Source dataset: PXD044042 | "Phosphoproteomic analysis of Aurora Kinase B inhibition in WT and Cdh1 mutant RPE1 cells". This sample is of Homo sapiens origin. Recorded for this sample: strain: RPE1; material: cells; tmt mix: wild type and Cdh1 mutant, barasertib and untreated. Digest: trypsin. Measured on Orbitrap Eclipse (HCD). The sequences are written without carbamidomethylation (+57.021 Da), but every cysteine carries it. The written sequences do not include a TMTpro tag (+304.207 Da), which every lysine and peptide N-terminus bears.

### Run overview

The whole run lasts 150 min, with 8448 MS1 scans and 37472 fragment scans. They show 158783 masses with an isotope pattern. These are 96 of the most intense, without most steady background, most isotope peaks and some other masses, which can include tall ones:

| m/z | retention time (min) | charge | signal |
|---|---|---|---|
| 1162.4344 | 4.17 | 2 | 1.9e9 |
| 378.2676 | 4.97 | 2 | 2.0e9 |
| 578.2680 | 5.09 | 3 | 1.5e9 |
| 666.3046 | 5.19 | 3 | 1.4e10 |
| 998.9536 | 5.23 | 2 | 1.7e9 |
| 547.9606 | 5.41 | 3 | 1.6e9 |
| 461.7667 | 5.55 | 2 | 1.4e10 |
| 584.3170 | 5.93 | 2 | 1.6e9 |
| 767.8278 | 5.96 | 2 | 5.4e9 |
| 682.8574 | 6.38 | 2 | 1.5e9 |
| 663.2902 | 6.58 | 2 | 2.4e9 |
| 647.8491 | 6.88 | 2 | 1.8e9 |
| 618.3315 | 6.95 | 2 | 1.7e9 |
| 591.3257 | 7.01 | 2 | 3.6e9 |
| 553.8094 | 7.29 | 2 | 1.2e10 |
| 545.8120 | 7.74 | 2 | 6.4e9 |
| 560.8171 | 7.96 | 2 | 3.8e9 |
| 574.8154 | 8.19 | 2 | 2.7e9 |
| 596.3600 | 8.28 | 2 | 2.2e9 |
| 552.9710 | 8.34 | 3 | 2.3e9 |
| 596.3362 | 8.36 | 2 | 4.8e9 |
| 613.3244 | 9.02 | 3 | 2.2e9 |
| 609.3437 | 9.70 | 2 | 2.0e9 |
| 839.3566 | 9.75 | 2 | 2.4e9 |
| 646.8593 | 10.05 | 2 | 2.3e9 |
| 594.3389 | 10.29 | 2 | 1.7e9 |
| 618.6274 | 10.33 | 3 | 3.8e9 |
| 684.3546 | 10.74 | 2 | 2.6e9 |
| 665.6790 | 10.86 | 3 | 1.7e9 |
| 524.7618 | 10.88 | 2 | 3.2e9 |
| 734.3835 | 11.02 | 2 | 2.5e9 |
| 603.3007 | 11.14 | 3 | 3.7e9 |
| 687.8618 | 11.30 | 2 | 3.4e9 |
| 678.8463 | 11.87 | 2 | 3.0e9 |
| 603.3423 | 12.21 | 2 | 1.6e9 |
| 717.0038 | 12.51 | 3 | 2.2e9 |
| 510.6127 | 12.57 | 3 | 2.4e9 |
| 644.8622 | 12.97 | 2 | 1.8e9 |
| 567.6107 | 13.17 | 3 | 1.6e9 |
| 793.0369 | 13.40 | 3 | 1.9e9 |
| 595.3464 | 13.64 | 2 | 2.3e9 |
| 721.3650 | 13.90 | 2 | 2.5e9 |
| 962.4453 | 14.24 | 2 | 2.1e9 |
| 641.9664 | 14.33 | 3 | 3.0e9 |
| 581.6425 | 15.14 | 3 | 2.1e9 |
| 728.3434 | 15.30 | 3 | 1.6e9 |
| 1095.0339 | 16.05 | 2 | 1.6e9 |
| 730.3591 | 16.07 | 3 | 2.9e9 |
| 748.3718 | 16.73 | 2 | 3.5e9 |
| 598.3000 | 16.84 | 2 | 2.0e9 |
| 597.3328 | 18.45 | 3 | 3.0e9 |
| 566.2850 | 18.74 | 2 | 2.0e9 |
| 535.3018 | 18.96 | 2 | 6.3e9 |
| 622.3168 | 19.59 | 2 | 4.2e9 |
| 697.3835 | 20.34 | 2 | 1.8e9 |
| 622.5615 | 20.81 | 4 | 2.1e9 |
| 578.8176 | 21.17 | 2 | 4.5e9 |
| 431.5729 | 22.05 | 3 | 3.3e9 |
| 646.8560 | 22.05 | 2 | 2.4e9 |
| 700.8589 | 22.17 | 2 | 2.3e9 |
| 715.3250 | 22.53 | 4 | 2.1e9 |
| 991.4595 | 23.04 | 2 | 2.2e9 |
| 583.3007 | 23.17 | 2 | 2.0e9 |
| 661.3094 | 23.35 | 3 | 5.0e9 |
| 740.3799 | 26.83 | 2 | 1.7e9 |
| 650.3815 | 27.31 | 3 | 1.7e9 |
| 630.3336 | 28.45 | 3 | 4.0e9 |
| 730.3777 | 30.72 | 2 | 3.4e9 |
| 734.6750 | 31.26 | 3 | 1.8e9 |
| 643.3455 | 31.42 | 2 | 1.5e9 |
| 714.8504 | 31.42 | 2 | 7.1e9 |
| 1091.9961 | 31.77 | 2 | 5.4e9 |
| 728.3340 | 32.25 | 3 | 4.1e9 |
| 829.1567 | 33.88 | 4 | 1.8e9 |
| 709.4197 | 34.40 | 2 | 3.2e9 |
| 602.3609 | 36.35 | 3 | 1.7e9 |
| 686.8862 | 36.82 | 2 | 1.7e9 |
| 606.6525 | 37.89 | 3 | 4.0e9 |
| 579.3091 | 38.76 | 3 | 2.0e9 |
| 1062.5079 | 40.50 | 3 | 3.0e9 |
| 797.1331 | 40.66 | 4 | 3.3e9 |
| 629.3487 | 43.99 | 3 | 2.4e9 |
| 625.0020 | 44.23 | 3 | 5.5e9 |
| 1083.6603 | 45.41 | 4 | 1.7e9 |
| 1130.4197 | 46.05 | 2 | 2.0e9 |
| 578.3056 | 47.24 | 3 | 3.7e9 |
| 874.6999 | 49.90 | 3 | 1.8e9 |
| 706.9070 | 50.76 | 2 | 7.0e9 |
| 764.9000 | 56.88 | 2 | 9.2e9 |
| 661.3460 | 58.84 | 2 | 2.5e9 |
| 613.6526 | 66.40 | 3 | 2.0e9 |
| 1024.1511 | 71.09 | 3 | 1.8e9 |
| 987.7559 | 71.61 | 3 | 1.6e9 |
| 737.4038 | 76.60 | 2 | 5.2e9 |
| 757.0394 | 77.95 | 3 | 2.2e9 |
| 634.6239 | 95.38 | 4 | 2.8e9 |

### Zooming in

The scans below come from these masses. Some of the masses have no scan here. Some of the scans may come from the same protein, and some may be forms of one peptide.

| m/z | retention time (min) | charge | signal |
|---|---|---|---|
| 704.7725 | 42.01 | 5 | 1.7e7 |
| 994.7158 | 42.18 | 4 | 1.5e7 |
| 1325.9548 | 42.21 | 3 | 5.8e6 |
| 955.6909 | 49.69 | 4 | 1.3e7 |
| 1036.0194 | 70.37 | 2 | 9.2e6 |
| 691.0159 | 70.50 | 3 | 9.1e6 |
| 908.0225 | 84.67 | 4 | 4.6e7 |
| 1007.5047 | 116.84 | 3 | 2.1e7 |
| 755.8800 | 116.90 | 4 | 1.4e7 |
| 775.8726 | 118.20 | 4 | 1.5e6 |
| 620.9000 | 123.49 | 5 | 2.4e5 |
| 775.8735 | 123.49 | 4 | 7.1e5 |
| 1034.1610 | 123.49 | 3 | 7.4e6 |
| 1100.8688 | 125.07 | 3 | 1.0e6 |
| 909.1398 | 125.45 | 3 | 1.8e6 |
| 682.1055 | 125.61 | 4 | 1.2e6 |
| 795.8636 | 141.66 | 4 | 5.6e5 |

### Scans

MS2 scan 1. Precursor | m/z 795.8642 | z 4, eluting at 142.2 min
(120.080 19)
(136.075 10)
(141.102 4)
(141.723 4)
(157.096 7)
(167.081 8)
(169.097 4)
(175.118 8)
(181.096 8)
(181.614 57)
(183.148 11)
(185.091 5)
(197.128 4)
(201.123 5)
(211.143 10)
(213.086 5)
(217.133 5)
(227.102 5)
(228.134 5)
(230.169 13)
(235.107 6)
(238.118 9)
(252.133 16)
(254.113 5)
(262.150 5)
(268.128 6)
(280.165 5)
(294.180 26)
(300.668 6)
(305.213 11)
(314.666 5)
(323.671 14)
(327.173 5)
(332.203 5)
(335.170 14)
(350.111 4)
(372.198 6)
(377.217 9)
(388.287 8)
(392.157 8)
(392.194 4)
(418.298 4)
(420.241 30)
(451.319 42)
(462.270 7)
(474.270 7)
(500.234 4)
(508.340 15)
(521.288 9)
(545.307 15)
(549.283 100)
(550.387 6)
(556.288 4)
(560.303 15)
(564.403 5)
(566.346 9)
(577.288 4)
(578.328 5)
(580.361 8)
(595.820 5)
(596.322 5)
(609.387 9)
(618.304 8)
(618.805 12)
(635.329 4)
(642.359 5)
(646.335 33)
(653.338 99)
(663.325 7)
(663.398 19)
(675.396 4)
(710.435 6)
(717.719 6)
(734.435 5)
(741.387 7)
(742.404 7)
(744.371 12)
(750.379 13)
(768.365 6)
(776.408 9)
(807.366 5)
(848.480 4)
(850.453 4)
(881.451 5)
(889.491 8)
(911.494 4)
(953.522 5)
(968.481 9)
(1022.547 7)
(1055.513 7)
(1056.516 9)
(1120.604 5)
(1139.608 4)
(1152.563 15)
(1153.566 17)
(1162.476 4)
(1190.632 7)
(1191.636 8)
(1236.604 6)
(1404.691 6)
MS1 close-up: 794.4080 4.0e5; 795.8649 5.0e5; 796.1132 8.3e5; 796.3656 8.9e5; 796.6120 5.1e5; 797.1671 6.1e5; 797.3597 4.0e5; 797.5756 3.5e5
Candidate sequences:
  DEPPPLS(+79.97)PAPLT(+79.97)PAT(+79.97)PSSLDPFFSR, probability 98%
Protein: E3 ubiquitin-protein ligase HUWE1 (HUWE1, Q7Z6Z7)
Peak identities:
120.080  imm F
175.118  y1
262.150  y2
305.213  whole tag
327.173  y5(2+)
350.111  int T(+79.97)PA
392.157  int PLT(+79.97)
392.194  y3-NH3
420.241  b1
500.234  int PSSLD
521.288  a2
549.283  b2
556.288  y4
618.304  y11-H3PO4(2+)
618.805  y11-H3PO4(2+) iso1
635.329  y5-H2O
646.335  b3
653.338  y5
768.365  y6
881.451  y7
953.522  b6
968.481  y8
1022.547  b7-H3PO4
1055.513  y9
1056.516  y9 iso1
1152.563  y10
1153.566  y10 iso1
1162.476  y20-NH3(2+)
1190.632  b9-H3PO4
1191.636  b9-H3PO4 iso1

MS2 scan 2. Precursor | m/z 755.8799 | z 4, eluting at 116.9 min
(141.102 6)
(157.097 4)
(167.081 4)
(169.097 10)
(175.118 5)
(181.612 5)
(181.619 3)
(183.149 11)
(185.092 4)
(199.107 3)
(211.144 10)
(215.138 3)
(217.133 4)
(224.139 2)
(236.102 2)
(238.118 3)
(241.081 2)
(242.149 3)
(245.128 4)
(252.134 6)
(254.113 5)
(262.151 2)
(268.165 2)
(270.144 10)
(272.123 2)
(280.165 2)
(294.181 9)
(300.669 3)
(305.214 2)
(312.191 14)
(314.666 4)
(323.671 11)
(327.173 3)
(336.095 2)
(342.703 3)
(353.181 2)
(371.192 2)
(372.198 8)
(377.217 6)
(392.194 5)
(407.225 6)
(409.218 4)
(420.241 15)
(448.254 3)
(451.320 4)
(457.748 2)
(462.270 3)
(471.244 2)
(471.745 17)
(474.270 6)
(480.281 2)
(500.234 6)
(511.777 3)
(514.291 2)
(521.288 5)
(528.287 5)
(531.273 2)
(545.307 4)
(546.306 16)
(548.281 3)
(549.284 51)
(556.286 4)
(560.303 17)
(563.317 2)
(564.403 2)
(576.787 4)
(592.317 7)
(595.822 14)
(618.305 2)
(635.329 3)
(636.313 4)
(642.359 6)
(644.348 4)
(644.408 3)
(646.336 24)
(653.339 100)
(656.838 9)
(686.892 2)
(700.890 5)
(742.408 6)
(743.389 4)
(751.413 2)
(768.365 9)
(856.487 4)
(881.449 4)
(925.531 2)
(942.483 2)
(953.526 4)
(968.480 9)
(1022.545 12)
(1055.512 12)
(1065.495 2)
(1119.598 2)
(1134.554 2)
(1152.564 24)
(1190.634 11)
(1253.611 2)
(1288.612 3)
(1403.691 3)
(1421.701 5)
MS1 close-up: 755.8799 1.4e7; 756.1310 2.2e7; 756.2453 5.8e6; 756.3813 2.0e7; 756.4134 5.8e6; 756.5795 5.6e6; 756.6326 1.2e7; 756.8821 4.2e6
Relative to scan 1, the neutral mass is about 159.94 Da lighter. Recurring here: that scan's y4, y5, y5(2+), y6, y7, y8, y9 and y10.
Candidate sequences:
  DEPPPLS(+79.97)PAPLTPATPSSLDPFFSR, probability 99%
Protein: E3 ubiquitin-protein ligase HUWE1 (HUWE1, Q7Z6Z7)
Peak identities:
141.102  int PA-CO
157.097  int PS-CO
167.081  int PS-H2O
169.097  int PA
175.118  y1
183.149  int PL-CO
185.092  int PS
199.107  int TP
211.144  int PL
215.138  int LT
217.133  int PF-CO
245.128  int PF
252.134  int TPA-H2O
254.113  int PSS-H2O
262.151  y2
270.144  int TPA
272.123  int PSS
294.181  int PLT-H2O
305.214  whole tag
312.191  int PLT
327.173  y5(2+)
336.095  int S(+79.97)PA
371.192  int TPAT
392.194  y3-NH3
409.218  y3
420.241  b1
480.281  int PAPLT
500.234  int PSSLD
521.288  a2
531.273  b2-H2O
549.284  b2
556.286  y4
576.787  y10(2+)
618.305  y11-H2O(2+)
635.329  y5-H2O
636.313  y5-NH3
646.336  b3
653.339  y5
743.389  b4
768.365  y6
881.449  y7
925.531  a6
942.483  y18-NH3(2+)
953.526  b6
968.480  y8
1022.545  b7-H3PO4
1055.512  y9
1119.598  b8-H3PO4
1134.554  y10-H2O
1152.564  y10
1190.634  b9-H3PO4
1253.611  y11
1288.612  b9
1403.691  y13-H2O
1421.701  y13

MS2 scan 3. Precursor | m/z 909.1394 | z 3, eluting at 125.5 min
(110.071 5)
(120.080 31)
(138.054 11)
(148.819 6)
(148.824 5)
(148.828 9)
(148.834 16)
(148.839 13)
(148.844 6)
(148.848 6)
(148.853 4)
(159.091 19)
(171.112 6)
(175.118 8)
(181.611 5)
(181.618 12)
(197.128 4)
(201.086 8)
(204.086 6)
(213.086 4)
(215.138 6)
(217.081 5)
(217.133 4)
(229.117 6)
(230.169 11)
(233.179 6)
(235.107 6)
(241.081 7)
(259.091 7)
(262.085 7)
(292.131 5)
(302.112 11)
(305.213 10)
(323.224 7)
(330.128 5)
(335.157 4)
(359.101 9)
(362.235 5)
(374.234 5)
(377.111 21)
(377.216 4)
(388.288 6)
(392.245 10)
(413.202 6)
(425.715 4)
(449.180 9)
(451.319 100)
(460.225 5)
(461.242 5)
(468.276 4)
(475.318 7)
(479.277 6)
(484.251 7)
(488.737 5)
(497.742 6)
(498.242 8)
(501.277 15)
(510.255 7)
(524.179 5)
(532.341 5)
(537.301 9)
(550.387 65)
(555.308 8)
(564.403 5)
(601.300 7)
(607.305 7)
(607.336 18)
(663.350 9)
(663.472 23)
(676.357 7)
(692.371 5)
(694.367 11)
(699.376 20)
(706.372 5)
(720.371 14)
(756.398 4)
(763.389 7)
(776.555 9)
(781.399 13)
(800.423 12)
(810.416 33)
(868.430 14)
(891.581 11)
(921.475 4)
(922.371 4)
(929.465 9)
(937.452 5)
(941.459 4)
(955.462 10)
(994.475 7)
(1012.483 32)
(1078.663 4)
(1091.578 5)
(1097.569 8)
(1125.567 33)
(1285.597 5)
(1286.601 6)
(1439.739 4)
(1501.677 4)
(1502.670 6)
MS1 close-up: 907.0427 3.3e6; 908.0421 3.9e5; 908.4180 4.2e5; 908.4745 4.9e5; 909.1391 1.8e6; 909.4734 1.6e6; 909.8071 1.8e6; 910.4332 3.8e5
Candidate sequences:
  SSQSSSSGICTDFWDLLVK, probability 99%
Protein: E3 ubiquitin-protein ligase HUWE1 (HUWE1, Q7Z6Z7)
Peak identities:
120.080  imm F
159.091  imm W
171.112  int GI
217.081  int TD
229.117  int DL
262.085  int CT
302.112  int WD
305.213  whole tag
359.101  int CTD-H2O
377.111  int CTD
392.245  b1
449.180  int DFW
451.319  y1
479.277  b2
524.179  int CTDF
550.387  y2
607.336  b3
663.472  y3
676.357  b4-H2O
694.367  b4
763.389  b5-H2O
776.555  y4
781.399  b5
868.430  b6
891.581  y5
937.452  b7-H2O
955.462  b7
994.475  b8-H2O
1012.483  b8
1097.569  a9
1125.567  b9
1285.597  b10
1286.601  b10 iso1
1501.677  b12
1502.670  b12 iso1

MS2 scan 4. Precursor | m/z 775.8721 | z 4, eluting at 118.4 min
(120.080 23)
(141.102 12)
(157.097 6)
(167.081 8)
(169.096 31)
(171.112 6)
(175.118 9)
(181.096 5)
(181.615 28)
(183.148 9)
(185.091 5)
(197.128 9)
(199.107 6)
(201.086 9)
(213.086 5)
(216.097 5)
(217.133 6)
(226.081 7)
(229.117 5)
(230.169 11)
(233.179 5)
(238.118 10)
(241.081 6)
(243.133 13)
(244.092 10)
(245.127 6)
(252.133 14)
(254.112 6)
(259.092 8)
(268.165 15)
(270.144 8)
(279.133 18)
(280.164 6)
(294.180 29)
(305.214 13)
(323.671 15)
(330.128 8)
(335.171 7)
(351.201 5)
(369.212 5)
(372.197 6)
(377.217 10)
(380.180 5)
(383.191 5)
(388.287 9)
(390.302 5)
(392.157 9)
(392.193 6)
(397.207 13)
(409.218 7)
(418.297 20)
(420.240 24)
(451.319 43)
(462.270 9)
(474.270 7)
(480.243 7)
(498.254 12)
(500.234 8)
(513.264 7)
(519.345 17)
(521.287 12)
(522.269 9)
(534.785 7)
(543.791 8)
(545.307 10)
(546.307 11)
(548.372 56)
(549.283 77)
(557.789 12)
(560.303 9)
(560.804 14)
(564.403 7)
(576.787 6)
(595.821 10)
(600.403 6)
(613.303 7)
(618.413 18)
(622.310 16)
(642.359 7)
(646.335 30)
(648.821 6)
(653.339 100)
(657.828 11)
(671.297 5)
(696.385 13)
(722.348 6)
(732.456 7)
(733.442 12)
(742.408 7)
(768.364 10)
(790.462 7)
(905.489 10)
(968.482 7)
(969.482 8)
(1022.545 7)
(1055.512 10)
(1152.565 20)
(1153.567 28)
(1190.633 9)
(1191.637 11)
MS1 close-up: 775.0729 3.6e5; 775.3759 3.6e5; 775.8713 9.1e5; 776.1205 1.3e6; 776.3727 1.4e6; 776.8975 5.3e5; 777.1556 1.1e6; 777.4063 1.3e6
Compared with scan 1, this peptide measures about 79.97 Da lighter. The peaks in common include scan 1's b2, b3, y1, y5, y6, y8, y9 and y10.
Candidate sequences:
  DEPPPLS(+79.97)PAPLT(+79.97)PATPSSLDPFFSR, probability 60%
  DEPPPLS(+79.97)PAPLTPAT(+79.97)PSSLDPFFSR, probability 40%
Protein: E3 ubiquitin-protein ligase HUWE1 (HUWE1, Q7Z6Z7)
Peak identities (top candidate):
120.080  imm F
175.118  y1
245.127  y2-NH3
252.133  int PAT-H2O
270.144  int PAT
305.214  whole tag
392.157  int PLT(+79.97)
392.193  y3-NH3
409.218  y3
420.240  b1
500.234  int PSSLD
521.287  a2
549.283  b2
576.787  y10(2+)
646.335  b3
653.339  y5
768.364  y6
968.482  y8
969.482  y8 iso1
1022.545  b7-H3PO4
1055.512  y9
1152.565  y10
1153.567  y10 iso1
1190.633  b9-H3PO4
1191.637  b9-H3PO4 iso1

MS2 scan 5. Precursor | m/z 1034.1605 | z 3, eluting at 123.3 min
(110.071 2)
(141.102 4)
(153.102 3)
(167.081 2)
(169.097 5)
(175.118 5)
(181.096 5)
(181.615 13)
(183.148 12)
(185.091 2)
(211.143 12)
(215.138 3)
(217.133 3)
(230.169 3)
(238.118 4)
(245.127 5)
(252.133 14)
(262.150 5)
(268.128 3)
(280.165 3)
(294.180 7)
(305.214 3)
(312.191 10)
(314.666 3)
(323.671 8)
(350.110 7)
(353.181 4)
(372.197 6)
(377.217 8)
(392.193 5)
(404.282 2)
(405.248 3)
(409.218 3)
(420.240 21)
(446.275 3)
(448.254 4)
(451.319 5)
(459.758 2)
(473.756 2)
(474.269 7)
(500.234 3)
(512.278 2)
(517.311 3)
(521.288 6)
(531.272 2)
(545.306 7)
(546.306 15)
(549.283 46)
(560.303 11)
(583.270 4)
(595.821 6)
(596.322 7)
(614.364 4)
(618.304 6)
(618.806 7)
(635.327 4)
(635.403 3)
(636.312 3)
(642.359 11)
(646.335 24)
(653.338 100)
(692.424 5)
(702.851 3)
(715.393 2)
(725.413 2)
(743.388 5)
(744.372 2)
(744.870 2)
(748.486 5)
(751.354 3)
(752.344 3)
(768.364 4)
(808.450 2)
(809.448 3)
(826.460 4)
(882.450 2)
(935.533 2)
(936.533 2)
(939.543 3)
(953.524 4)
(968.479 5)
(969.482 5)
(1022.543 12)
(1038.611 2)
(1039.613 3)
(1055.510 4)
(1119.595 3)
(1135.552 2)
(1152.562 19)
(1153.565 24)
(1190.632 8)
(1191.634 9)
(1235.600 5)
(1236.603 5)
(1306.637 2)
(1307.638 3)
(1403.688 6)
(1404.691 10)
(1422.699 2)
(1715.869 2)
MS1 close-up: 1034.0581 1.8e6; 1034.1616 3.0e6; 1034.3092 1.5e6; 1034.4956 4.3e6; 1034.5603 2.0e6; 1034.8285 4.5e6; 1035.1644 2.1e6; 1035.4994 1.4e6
Compared with scan 1, the neutral mass is about 79.97 Da lighter. Shared peaks include scan 1's b6, y1, y2, y5, y6, y8, y9 and y10.
Candidate sequences:
  DEPPPLS(+79.97)PAPLTPAT(+79.97)PSSLDPFFSR, probability 98%
Protein: E3 ubiquitin-protein ligase HUWE1 (HUWE1, Q7Z6Z7)
Peak identities:
141.102  int PA-CO
167.081  int PS-H2O
169.097  int PA
175.118  y1
183.148  int PL-CO
185.091  int PS
211.143  int PL
215.138  int LT
217.133  int PF-CO
245.127  int PF
262.150  y2
294.180  int PLT-H2O
305.214  whole tag
312.191  int PLT
350.110  int PAT(+79.97)
392.193  y3-NH3
405.248  int PPPL
409.218  y3
420.240  b1
500.234  int PSSLD
521.288  a2
531.272  b2-H2O
549.283  b2
618.304  y11-H3PO4(2+)
618.806  y11-H3PO4(2+) iso1
635.327  y5-H2O
636.312  y5-NH3
646.335  b3
653.338  y5
715.393  a4
743.388  b4
768.364  y6
953.524  b6
968.479  y8
969.482  y8 iso1
1022.543  b7-H3PO4
1055.510  y9
1119.595  b8-H3PO4
1152.562  y10
1153.565  y10 iso1
1190.632  b9-H3PO4
1191.634  b9-H3PO4 iso1
1235.600  y11-H3PO4
1236.603  y11-H3PO4 iso1
1306.637  y12-H3PO4
1307.638  y12-H3PO4 iso1
1403.688  y13-H3PO4

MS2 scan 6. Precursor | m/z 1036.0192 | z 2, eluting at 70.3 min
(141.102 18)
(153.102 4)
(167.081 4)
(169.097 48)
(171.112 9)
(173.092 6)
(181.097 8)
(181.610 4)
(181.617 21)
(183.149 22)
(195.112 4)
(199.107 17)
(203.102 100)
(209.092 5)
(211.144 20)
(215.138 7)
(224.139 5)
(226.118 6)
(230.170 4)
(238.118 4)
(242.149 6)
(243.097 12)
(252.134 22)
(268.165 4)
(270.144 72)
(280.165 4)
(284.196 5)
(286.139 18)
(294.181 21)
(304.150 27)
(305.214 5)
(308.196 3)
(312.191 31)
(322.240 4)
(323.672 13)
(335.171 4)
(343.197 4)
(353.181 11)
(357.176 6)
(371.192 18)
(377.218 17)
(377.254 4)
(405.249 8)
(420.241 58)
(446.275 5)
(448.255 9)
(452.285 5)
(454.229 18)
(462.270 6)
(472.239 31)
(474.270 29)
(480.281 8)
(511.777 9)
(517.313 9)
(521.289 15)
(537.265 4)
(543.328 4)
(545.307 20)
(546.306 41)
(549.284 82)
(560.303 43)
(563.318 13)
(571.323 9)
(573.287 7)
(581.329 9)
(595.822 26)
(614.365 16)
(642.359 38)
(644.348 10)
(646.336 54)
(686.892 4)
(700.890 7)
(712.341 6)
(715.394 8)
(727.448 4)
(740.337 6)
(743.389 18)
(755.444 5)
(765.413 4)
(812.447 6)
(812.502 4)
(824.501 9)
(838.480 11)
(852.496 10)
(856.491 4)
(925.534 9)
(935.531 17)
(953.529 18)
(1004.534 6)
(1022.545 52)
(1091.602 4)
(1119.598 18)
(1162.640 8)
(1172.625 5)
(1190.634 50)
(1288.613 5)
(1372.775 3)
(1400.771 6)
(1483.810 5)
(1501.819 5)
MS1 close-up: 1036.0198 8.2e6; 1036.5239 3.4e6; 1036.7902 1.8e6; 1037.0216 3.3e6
Compared with scan 2, this peptide measures about 949.47 Da lighter. Shared peaks include that scan's b1, b2, b3, b4, b6 and b9. Moved by the same mass: scan 2's y10 to 203.102 (y2 here), y11 to 304.150 (y3 here), y13 to 472.239 (y5 here).
Candidate sequences:
  DEPPPLS(+79.97)PAPLTPATPS, probability 99%
Protein: E3 ubiquitin-protein ligase HUWE1 (HUWE1, Q7Z6Z7)
Peak identities:
203.102  y2
252.134  int TPA-H2O
270.144  int TPA
286.139  y3-H2O
294.181  int PLT-H2O
304.150  y3
305.214  whole tag
308.196  int PPL
312.191  int PLT
357.176  y4-H2O
371.192  int TPAT
405.249  int PPPL
420.241  b1
454.229  y5-H2O
472.239  y5
480.281  int PAPLT
521.289  a2
549.284  b2
573.287  y6
581.329  int PLTPAT
646.336  b3
715.394  a4
743.389  b4
765.413  y8-H2O
925.534  a6
953.529  b6
1022.545  b7-H3PO4
1119.598  b8-H3PO4
1190.634  b9-H3PO4
1288.613  b9
1400.771  b11-H3PO4
1501.819  b12-H3PO4

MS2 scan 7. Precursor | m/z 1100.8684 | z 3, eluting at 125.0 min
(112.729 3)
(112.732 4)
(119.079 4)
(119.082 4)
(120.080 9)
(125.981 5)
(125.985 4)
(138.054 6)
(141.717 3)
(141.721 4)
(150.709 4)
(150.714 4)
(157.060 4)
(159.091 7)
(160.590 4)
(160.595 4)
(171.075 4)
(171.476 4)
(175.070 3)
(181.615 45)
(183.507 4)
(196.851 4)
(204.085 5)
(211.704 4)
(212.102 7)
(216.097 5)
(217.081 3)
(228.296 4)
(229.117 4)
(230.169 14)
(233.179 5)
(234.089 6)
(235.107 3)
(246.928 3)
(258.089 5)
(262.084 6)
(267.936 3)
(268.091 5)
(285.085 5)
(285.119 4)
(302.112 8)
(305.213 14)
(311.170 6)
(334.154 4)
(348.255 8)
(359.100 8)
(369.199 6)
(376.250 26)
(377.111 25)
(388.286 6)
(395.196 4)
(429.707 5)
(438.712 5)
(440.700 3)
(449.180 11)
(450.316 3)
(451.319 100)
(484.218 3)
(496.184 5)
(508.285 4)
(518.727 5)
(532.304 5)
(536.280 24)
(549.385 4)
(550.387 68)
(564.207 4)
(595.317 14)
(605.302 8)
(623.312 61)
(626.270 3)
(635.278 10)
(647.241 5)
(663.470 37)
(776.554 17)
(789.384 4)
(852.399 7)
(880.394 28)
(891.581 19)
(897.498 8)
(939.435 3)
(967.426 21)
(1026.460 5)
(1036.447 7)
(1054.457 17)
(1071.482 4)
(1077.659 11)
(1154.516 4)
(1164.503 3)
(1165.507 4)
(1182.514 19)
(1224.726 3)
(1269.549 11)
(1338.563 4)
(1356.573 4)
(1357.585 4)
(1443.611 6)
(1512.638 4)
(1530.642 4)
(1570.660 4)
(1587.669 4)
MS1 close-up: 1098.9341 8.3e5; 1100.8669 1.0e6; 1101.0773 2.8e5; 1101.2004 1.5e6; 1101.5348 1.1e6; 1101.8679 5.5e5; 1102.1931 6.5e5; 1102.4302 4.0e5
Relative to scan 3, the neutral mass is about 575.19 Da heavier. Shared peaks include scan 3's y1, y2, y3, y4 and y5. Shifted by that mass: that scan's b1 to 967.426 (b6 here), b2 to 1054.457 (b7 here), b3 to 1182.514 (b8 here), b4 to 1269.549 (b9 here), b5 to 1356.573 (b10 here).
Candidate sequences:
  ACSPCSSQSSSSGICTDFWDLLVK, probability 99%
Protein: E3 ubiquitin-protein ligase HUWE1 (HUWE1, Q7Z6Z7)
Peak identities:
120.080  imm F
157.060  int SS-H2O
159.091  imm W
175.070  int SS
216.097  int SQ
217.081  int TD
229.117  int DL
234.089  int CT-CO
258.089  int PC
262.084  int CT
302.112  int WD
305.213  whole tag
334.154  int FW
348.255  a1
359.100  int CTD-H2O
376.250  b1
377.111  int CTD
449.180  int DFW
451.319  y1
508.285  a2
536.280  b2
550.387  y2
564.207  int DFWD
595.317  a3
605.302  b3-H2O
623.312  b3
647.241  int PCSSQS
663.470  y3
776.554  y4
852.399  a5
880.394  b5
891.581  y5
939.435  a6
967.426  b6
1026.460  a7
1036.447  b7-H2O
1054.457  b7
1077.659  y6
1154.516  a8
1164.503  b8-H2O
1165.507  b8-H2O iso1
1182.514  b8
1224.726  y7
1269.549  b9
1338.563  b10-H2O
1356.573  b10
1357.585  b10 iso1
1443.611  b11
1512.638  b12-H2O
1530.642  b12
1587.669  b13

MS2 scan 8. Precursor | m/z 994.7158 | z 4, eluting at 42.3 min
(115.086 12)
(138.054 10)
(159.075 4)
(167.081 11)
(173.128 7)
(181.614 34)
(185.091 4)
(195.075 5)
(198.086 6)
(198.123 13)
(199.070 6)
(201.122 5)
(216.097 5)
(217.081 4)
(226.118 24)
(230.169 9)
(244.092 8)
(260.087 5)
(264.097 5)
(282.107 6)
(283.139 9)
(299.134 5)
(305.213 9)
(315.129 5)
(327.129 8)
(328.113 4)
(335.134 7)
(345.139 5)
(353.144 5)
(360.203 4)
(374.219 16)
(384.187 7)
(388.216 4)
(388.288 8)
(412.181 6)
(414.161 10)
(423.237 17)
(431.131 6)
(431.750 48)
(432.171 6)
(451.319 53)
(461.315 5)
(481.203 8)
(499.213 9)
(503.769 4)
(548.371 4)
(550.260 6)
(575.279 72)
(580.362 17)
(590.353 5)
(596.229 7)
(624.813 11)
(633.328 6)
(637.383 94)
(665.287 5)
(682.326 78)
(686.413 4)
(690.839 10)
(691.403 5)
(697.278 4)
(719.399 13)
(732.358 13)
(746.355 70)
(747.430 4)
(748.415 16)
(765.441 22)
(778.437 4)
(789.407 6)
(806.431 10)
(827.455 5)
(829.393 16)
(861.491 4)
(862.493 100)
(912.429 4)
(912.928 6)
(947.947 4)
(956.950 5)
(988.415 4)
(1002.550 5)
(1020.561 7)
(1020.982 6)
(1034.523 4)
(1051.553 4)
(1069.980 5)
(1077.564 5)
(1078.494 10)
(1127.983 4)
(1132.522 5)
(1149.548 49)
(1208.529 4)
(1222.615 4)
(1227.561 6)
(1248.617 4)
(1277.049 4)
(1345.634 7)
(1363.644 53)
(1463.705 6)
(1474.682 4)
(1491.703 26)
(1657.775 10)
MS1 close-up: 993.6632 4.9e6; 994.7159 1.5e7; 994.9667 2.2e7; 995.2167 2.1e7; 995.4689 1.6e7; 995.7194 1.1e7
Candidate sequences:
  REESPMDVDQPS(+79.97)PSAQDTQSIASDGTPQGEK, probability 98%
Protein: E3 ubiquitin-protein ligase HUWE1 (HUWE1, Q7Z6Z7)
Peak identities:
159.075  int SA
167.081  int SP-H2O
173.128  int SI-CO
185.091  int SP
198.086  int QS-H2O
198.123  int QP-CO
199.070  int ES-H2O
201.122  int SI
216.097  int QS
217.081  int ES
226.118  int QP
244.092  int DQ
260.087  int SDG
283.139  int PQG
305.213  whole tag
315.129  int AQD
327.129  int QDT-H2O
345.139  int QDT
360.203  b3(2+)
374.219  y4-H2O(2+)
384.187  int PSAQ
412.181  int PQGE
423.237  y5-NH3(2+)
431.750  y5(2+)
432.171  int DTQS
451.319  y1
461.315  b1
499.213  int PSAQD
575.279  b7(2+)
580.362  y2
590.353  b2
624.813  b8(2+)
637.383  y3
682.326  b9(2+)
691.403  a3
719.399  b3
746.355  b10(2+)
747.430  y4-H2O
748.415  y4-NH3
765.441  y4
778.437  a4
789.407  b4-NH3
806.431  b4
829.393  b12-H3PO4(2+)
862.493  y5
956.950  b15-H3PO4(2+)
1002.550  y7-H2O
1020.561  y7
1020.982  b16-H3PO4(2+)
1034.523  b6
1069.980  b16(2+)
1078.494  b17-H3PO4(2+)
1132.522  b7-NH3
1149.548  b7
1222.615  y9
1248.617  b8
1277.049  b20-NH3(2+)
1345.634  b9-H2O
1363.644  b9
1463.705  a10
1474.682  b10-NH3
1491.703  b10
1657.775  b12-H3PO4

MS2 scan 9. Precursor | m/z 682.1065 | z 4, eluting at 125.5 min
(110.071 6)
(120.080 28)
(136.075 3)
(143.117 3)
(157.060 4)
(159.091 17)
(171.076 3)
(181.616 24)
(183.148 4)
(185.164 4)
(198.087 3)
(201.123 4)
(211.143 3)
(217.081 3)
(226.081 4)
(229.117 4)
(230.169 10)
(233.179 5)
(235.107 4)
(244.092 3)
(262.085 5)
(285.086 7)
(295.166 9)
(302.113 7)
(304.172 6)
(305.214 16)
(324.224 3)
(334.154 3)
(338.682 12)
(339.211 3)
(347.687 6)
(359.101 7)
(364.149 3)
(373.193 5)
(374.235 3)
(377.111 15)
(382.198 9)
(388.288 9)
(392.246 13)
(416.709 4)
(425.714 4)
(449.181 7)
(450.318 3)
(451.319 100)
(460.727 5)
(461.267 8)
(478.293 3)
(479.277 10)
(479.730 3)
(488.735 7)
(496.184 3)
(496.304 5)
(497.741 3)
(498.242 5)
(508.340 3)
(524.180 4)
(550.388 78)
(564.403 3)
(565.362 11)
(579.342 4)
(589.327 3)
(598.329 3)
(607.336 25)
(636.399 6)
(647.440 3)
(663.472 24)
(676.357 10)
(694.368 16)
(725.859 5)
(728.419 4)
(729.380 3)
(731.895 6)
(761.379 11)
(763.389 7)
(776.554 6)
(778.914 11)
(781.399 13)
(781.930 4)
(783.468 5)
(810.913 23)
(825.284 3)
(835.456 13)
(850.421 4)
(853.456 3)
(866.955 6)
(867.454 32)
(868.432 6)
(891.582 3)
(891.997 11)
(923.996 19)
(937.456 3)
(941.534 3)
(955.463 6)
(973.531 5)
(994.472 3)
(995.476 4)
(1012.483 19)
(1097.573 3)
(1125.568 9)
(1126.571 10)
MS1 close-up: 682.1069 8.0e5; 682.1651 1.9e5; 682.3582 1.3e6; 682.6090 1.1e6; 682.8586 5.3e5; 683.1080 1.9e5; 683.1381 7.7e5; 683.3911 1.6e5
Same neutral mass as scan 3, in a different charge state and at about the same time. The peaks in common include scan 3's b7, b8, b9, y1, y2, y3, y4 and y5.
Candidate sequences:
  SSQSSSSGICTDFWDLLVK, probability 99%
Protein: E3 ubiquitin-protein ligase HUWE1 (HUWE1, Q7Z6Z7)
Peak identities:
120.080  imm F
159.091  imm W
201.123  int DL-CO
217.081  int TD
229.117  int DL
262.085  int CT
302.113  int WD
305.214  whole tag
334.154  int FW
359.101  int CTD-H2O
364.149  int TDF
377.111  int CTD
392.246  b1
449.181  int DFW
451.319  y1
461.267  b2-H2O
479.277  b2
524.180  int CTDF
550.388  y2
579.342  a3
589.327  b3-H2O
607.336  b3
663.472  y3
676.357  b4-H2O
694.368  b4
763.389  b5-H2O
776.554  y4
781.399  b5
850.421  b6-H2O
868.432  b6
891.582  y5
937.456  b7-H2O
955.463  b7
994.472  b8-H2O
995.476  b8-H2O iso1
1012.483  b8
1097.573  a9
1125.568  b9
1126.571  b9 iso1

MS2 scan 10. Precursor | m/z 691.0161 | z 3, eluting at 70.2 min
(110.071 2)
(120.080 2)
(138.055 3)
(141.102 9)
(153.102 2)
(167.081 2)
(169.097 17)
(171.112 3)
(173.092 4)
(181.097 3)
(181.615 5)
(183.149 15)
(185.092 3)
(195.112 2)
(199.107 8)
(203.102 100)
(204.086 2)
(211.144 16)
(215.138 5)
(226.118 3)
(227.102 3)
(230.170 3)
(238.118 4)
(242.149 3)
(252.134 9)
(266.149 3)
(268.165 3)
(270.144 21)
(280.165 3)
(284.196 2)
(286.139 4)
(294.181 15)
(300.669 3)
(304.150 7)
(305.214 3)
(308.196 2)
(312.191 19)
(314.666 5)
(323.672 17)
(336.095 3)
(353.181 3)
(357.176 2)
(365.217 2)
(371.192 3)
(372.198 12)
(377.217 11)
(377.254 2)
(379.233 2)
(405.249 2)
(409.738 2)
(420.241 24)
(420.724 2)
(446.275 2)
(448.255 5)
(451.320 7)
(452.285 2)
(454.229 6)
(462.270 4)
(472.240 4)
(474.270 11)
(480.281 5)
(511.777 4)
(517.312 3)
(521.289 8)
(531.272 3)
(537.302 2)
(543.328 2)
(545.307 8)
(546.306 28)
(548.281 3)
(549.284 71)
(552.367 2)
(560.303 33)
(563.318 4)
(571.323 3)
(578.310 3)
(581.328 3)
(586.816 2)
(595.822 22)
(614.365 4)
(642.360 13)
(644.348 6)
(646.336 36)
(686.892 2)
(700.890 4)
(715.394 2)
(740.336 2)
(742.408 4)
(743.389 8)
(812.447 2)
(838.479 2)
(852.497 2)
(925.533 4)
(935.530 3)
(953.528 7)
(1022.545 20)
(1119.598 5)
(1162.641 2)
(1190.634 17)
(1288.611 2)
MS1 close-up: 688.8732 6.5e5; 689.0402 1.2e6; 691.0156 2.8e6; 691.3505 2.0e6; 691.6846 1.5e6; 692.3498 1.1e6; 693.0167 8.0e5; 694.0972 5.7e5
The same neutral mass as scan 6, at another charge and at about the same time. Recurring here: that scan's b2, b3, b4, b6, b9, y2, y3 and y5.
Candidate sequences:
  DEPPPLS(+79.97)PAPLTPATPS, probability 99%
Protein: E3 ubiquitin-protein ligase HUWE1 (HUWE1, Q7Z6Z7)
Peak identities:
141.102  int PA-CO
169.097  int PA
171.112  int TP-CO
173.092  int AT
181.097  int TP-H2O
183.149  int PL-CO
185.092  y2-H2O
195.112  int PP
199.107  int TP
203.102  y2
211.144  int PL
215.138  int LT
227.102  int EP
252.134  int TPA-H2O
266.149  int PAP
270.144  int TPA
286.139  y3-H2O
294.181  int PLT-H2O
304.150  y3
305.214  whole tag
308.196  int PPL
312.191  int PLT
336.095  int S(+79.97)PA
357.176  y4-H2O
371.192  int TPAT
379.233  int PAPL
405.249  int PPPL
420.241  b1
454.229  y5-H2O
472.240  y5
480.281  int PAPLT
521.289  a2
531.272  b2-H2O
549.284  b2
581.328  int PLTPAT
646.336  b3
715.394  a4
743.389  b4
925.533  a6
953.528  b6
1022.545  b7-H3PO4
1119.598  b8-H3PO4
1190.634  b9-H3PO4
1288.611  b9

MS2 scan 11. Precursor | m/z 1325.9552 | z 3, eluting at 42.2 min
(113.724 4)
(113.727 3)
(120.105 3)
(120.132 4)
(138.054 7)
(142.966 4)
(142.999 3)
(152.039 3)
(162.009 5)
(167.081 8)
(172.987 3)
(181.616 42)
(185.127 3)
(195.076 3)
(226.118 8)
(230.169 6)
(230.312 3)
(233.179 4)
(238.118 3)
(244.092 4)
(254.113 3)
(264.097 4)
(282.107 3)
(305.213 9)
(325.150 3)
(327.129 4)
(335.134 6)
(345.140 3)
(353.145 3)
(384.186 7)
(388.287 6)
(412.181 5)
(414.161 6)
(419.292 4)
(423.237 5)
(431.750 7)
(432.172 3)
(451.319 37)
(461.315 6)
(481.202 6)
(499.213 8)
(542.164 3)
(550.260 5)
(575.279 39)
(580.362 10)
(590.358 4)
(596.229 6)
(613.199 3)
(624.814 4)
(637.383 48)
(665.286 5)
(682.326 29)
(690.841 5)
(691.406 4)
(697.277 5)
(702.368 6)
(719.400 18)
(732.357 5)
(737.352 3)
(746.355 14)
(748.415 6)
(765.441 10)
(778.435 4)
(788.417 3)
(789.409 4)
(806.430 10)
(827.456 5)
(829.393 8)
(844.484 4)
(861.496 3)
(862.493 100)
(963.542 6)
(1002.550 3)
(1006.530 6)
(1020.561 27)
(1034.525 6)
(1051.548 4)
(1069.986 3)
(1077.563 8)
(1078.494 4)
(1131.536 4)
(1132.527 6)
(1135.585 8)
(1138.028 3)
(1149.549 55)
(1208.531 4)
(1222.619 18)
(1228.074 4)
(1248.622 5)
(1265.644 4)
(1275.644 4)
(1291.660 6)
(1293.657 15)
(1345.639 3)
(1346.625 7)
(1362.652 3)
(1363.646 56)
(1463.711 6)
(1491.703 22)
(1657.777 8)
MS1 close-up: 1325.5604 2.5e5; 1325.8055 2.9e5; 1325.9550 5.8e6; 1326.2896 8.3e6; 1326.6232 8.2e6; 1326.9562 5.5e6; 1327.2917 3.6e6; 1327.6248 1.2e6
The same neutral mass as scan 8, at another charge and at about the same time. Shared peaks include scan 8's y1, y2, y3, y4, y5, y5(2+), y7 and y9.
Candidate sequences:
  REESPMDVDQPS(+79.97)PSAQDTQSIASDGTPQGEK, probability 95%
Protein: E3 ubiquitin-protein ligase HUWE1 (HUWE1, Q7Z6Z7)
Peak identities:
185.127  int IA
226.118  int QP
244.092  int DQ
305.213  whole tag
327.129  int QDT-H2O
345.140  int QDT
384.186  int PSAQ
412.181  int PQGE
423.237  y5-NH3(2+)
431.750  y5(2+)
432.172  int DTQS
451.319  y1
461.315  b1
499.213  int PSAQD
575.279  b7(2+)
580.362  y2
590.358  b2
624.814  b8(2+)
637.383  y3
682.326  b9(2+)
691.406  a3
702.368  b3-NH3
719.400  b3
737.352  b10-H2O(2+)
746.355  b10(2+)
748.415  y4-NH3
765.441  y4
778.435  a4
788.417  b4-H2O
789.409  b4-NH3
806.430  b4
829.393  b12-H3PO4(2+)
844.484  y5-H2O
862.493  y5
963.542  y6
1002.550  y7-H2O
1006.530  a6
1020.561  y7
1034.525  b6
1078.494  b17-H3PO4(2+)
1131.536  b7-H2O
1132.527  b7-NH3
1135.585  y8
1149.549  b7
1222.619  y9
1248.622  b8
1275.644  y10-H2O
1293.657  y10
1345.639  b9-H2O
1346.625  b9-NH3
1363.646  b9
1463.711  a10
1491.703  b10
1657.777  b12-H3PO4

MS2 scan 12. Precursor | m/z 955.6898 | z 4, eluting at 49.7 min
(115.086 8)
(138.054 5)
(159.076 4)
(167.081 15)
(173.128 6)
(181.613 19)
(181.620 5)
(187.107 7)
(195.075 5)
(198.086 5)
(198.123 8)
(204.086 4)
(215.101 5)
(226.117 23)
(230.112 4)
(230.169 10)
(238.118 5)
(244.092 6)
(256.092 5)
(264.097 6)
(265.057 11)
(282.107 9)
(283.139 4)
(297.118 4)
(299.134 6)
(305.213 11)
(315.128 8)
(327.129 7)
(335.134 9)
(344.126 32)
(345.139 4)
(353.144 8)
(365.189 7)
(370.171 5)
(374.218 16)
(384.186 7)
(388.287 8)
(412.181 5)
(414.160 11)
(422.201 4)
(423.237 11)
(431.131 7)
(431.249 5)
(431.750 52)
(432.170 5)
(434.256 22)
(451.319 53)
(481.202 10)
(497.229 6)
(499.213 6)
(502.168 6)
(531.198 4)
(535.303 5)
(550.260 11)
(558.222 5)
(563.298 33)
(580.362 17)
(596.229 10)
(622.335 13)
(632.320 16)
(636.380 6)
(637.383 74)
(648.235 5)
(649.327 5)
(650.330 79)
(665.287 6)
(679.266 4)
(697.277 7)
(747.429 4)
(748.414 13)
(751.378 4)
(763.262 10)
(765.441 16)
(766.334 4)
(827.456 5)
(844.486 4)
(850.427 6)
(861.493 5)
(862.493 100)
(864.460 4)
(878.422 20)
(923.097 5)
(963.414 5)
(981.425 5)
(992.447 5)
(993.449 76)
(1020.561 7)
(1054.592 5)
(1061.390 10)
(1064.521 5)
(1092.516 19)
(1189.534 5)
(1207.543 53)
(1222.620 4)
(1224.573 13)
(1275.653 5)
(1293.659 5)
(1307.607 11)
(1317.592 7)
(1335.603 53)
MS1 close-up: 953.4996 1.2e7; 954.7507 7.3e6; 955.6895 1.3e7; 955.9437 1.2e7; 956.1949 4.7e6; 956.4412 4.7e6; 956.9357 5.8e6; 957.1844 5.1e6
Against scan 8, this peptide measures about 156.10 Da lighter. Recurring here: scan 8's y1, y2, y3, y4, y5, y5(2+), y7 and y9. Shifted by that mass: scan 8's b2 to 434.256 (b1 here), b3 to 563.298 (b2 here), b4 to 650.330 (b3 here), b6 to 878.422 (b5 here), b7 to 993.449 (b6 here).
Candidate sequences:
  EESPMDVDQPS(+79.97)PSAQDTQSIASDGTPQGEK, probability 55%
  EESPMDVDQPSPS(+79.97)AQDTQSIASDGTPQGEK, probability 15%
  EESPMDVDQPSPSAQDTQS(+79.97)IASDGTPQGEK, probability 15%
  EESPMDVDQPSPSAQDT(+79.97)QSIASDGTPQGEK, probability 10%
Protein: E3 ubiquitin-protein ligase HUWE1 (HUWE1, Q7Z6Z7)
Peak identities (top candidate):
159.076  int SA
187.107  int DV-CO
198.123  int QP-CO
215.101  int DV
226.117  int QP
230.112  int TQ
244.092  int DQ
265.057  int PS(+79.97)
283.139  int PQG
305.213  whole tag
315.128  int AQD
327.129  int QDT-H2O
344.126  int PMD
345.139  int QDT
374.218  y4-H2O(2+)
384.186  int PSAQ
412.181  int PQGE
423.237  y5-NH3(2+)
431.750  y5(2+)
432.170  int DTQS
434.256  b1
451.319  y1
499.213  int PSAQD
535.303  a2
558.222  int PMDVD
563.298  b2
580.362  y2
622.335  a3
632.320  b3-H2O
637.383  y3
648.235  int PS(+79.97)PSAQ
650.330  b3
747.429  y4-H2O
748.414  y4-NH3
765.441  y4
844.486  y5-H2O
850.427  a5
862.493  y5
878.422  b5
993.449  b6
1020.561  y7
1064.521  a7
1092.516  b7
1189.534  b8-H2O
1207.543  b8
1222.620  y9
1275.653  y10-H2O
1293.659  y10
1307.607  a9
1317.592  b9-H2O
1335.603  b9

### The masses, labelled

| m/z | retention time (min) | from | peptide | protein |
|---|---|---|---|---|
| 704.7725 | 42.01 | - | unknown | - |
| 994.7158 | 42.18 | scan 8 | REESPMDVDQPS(+79.97)PSAQDTQSIASDGTPQGEK | HUWE1 |
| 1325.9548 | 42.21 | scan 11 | REESPMDVDQPS(+79.97)PSAQDTQSIASDGTPQGEK | HUWE1 |
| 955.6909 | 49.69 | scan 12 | EESPMDVDQPS(+79.97)PSAQDTQSIASDGTPQGEK (site uncertain) | HUWE1 |
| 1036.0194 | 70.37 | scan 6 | DEPPPLS(+79.97)PAPLTPATPS | HUWE1 |
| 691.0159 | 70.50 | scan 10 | DEPPPLS(+79.97)PAPLTPATPS | HUWE1 |
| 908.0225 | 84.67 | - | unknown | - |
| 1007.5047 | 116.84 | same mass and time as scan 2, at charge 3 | DEPPPLS(+79.97)PAPLTPATPSSLDPFFSR | HUWE1 |
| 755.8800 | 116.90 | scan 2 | DEPPPLS(+79.97)PAPLTPATPSSLDPFFSR | HUWE1 |
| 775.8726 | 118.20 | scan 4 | DEPPPLS(+79.97)PAPLT(+79.97)PATPSSLDPFFSR (site uncertain) | HUWE1 |
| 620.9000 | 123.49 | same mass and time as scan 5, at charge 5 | DEPPPLS(+79.97)PAPLTPAT(+79.97)PSSLDPFFSR | HUWE1 |
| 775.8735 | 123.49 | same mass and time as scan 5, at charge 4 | DEPPPLS(+79.97)PAPLTPAT(+79.97)PSSLDPFFSR | HUWE1 |
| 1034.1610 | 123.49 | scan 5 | DEPPPLS(+79.97)PAPLTPAT(+79.97)PSSLDPFFSR | HUWE1 |
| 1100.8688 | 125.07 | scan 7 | ACSPCSSQSSSSGICTDFWDLLVK | HUWE1 |
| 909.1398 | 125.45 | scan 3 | SSQSSSSGICTDFWDLLVK | HUWE1 |
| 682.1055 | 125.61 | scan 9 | SSQSSSSGICTDFWDLLVK | HUWE1 |
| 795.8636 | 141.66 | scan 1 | DEPPPLS(+79.97)PAPLT(+79.97)PAT(+79.97)PSSLDPFFSR | HUWE1 |

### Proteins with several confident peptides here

- Scans 1, 2, 3, 4, 5, 6, 7, 8, 9, 10, 11 and 12: 6 peptides of E3 ubiquitin-protein ligase HUWE1 (HUWE1, Q7Z6Z7). These scans cover residues 3371-3394, 3805-3835 and 3913-3937 of its 4374 residues.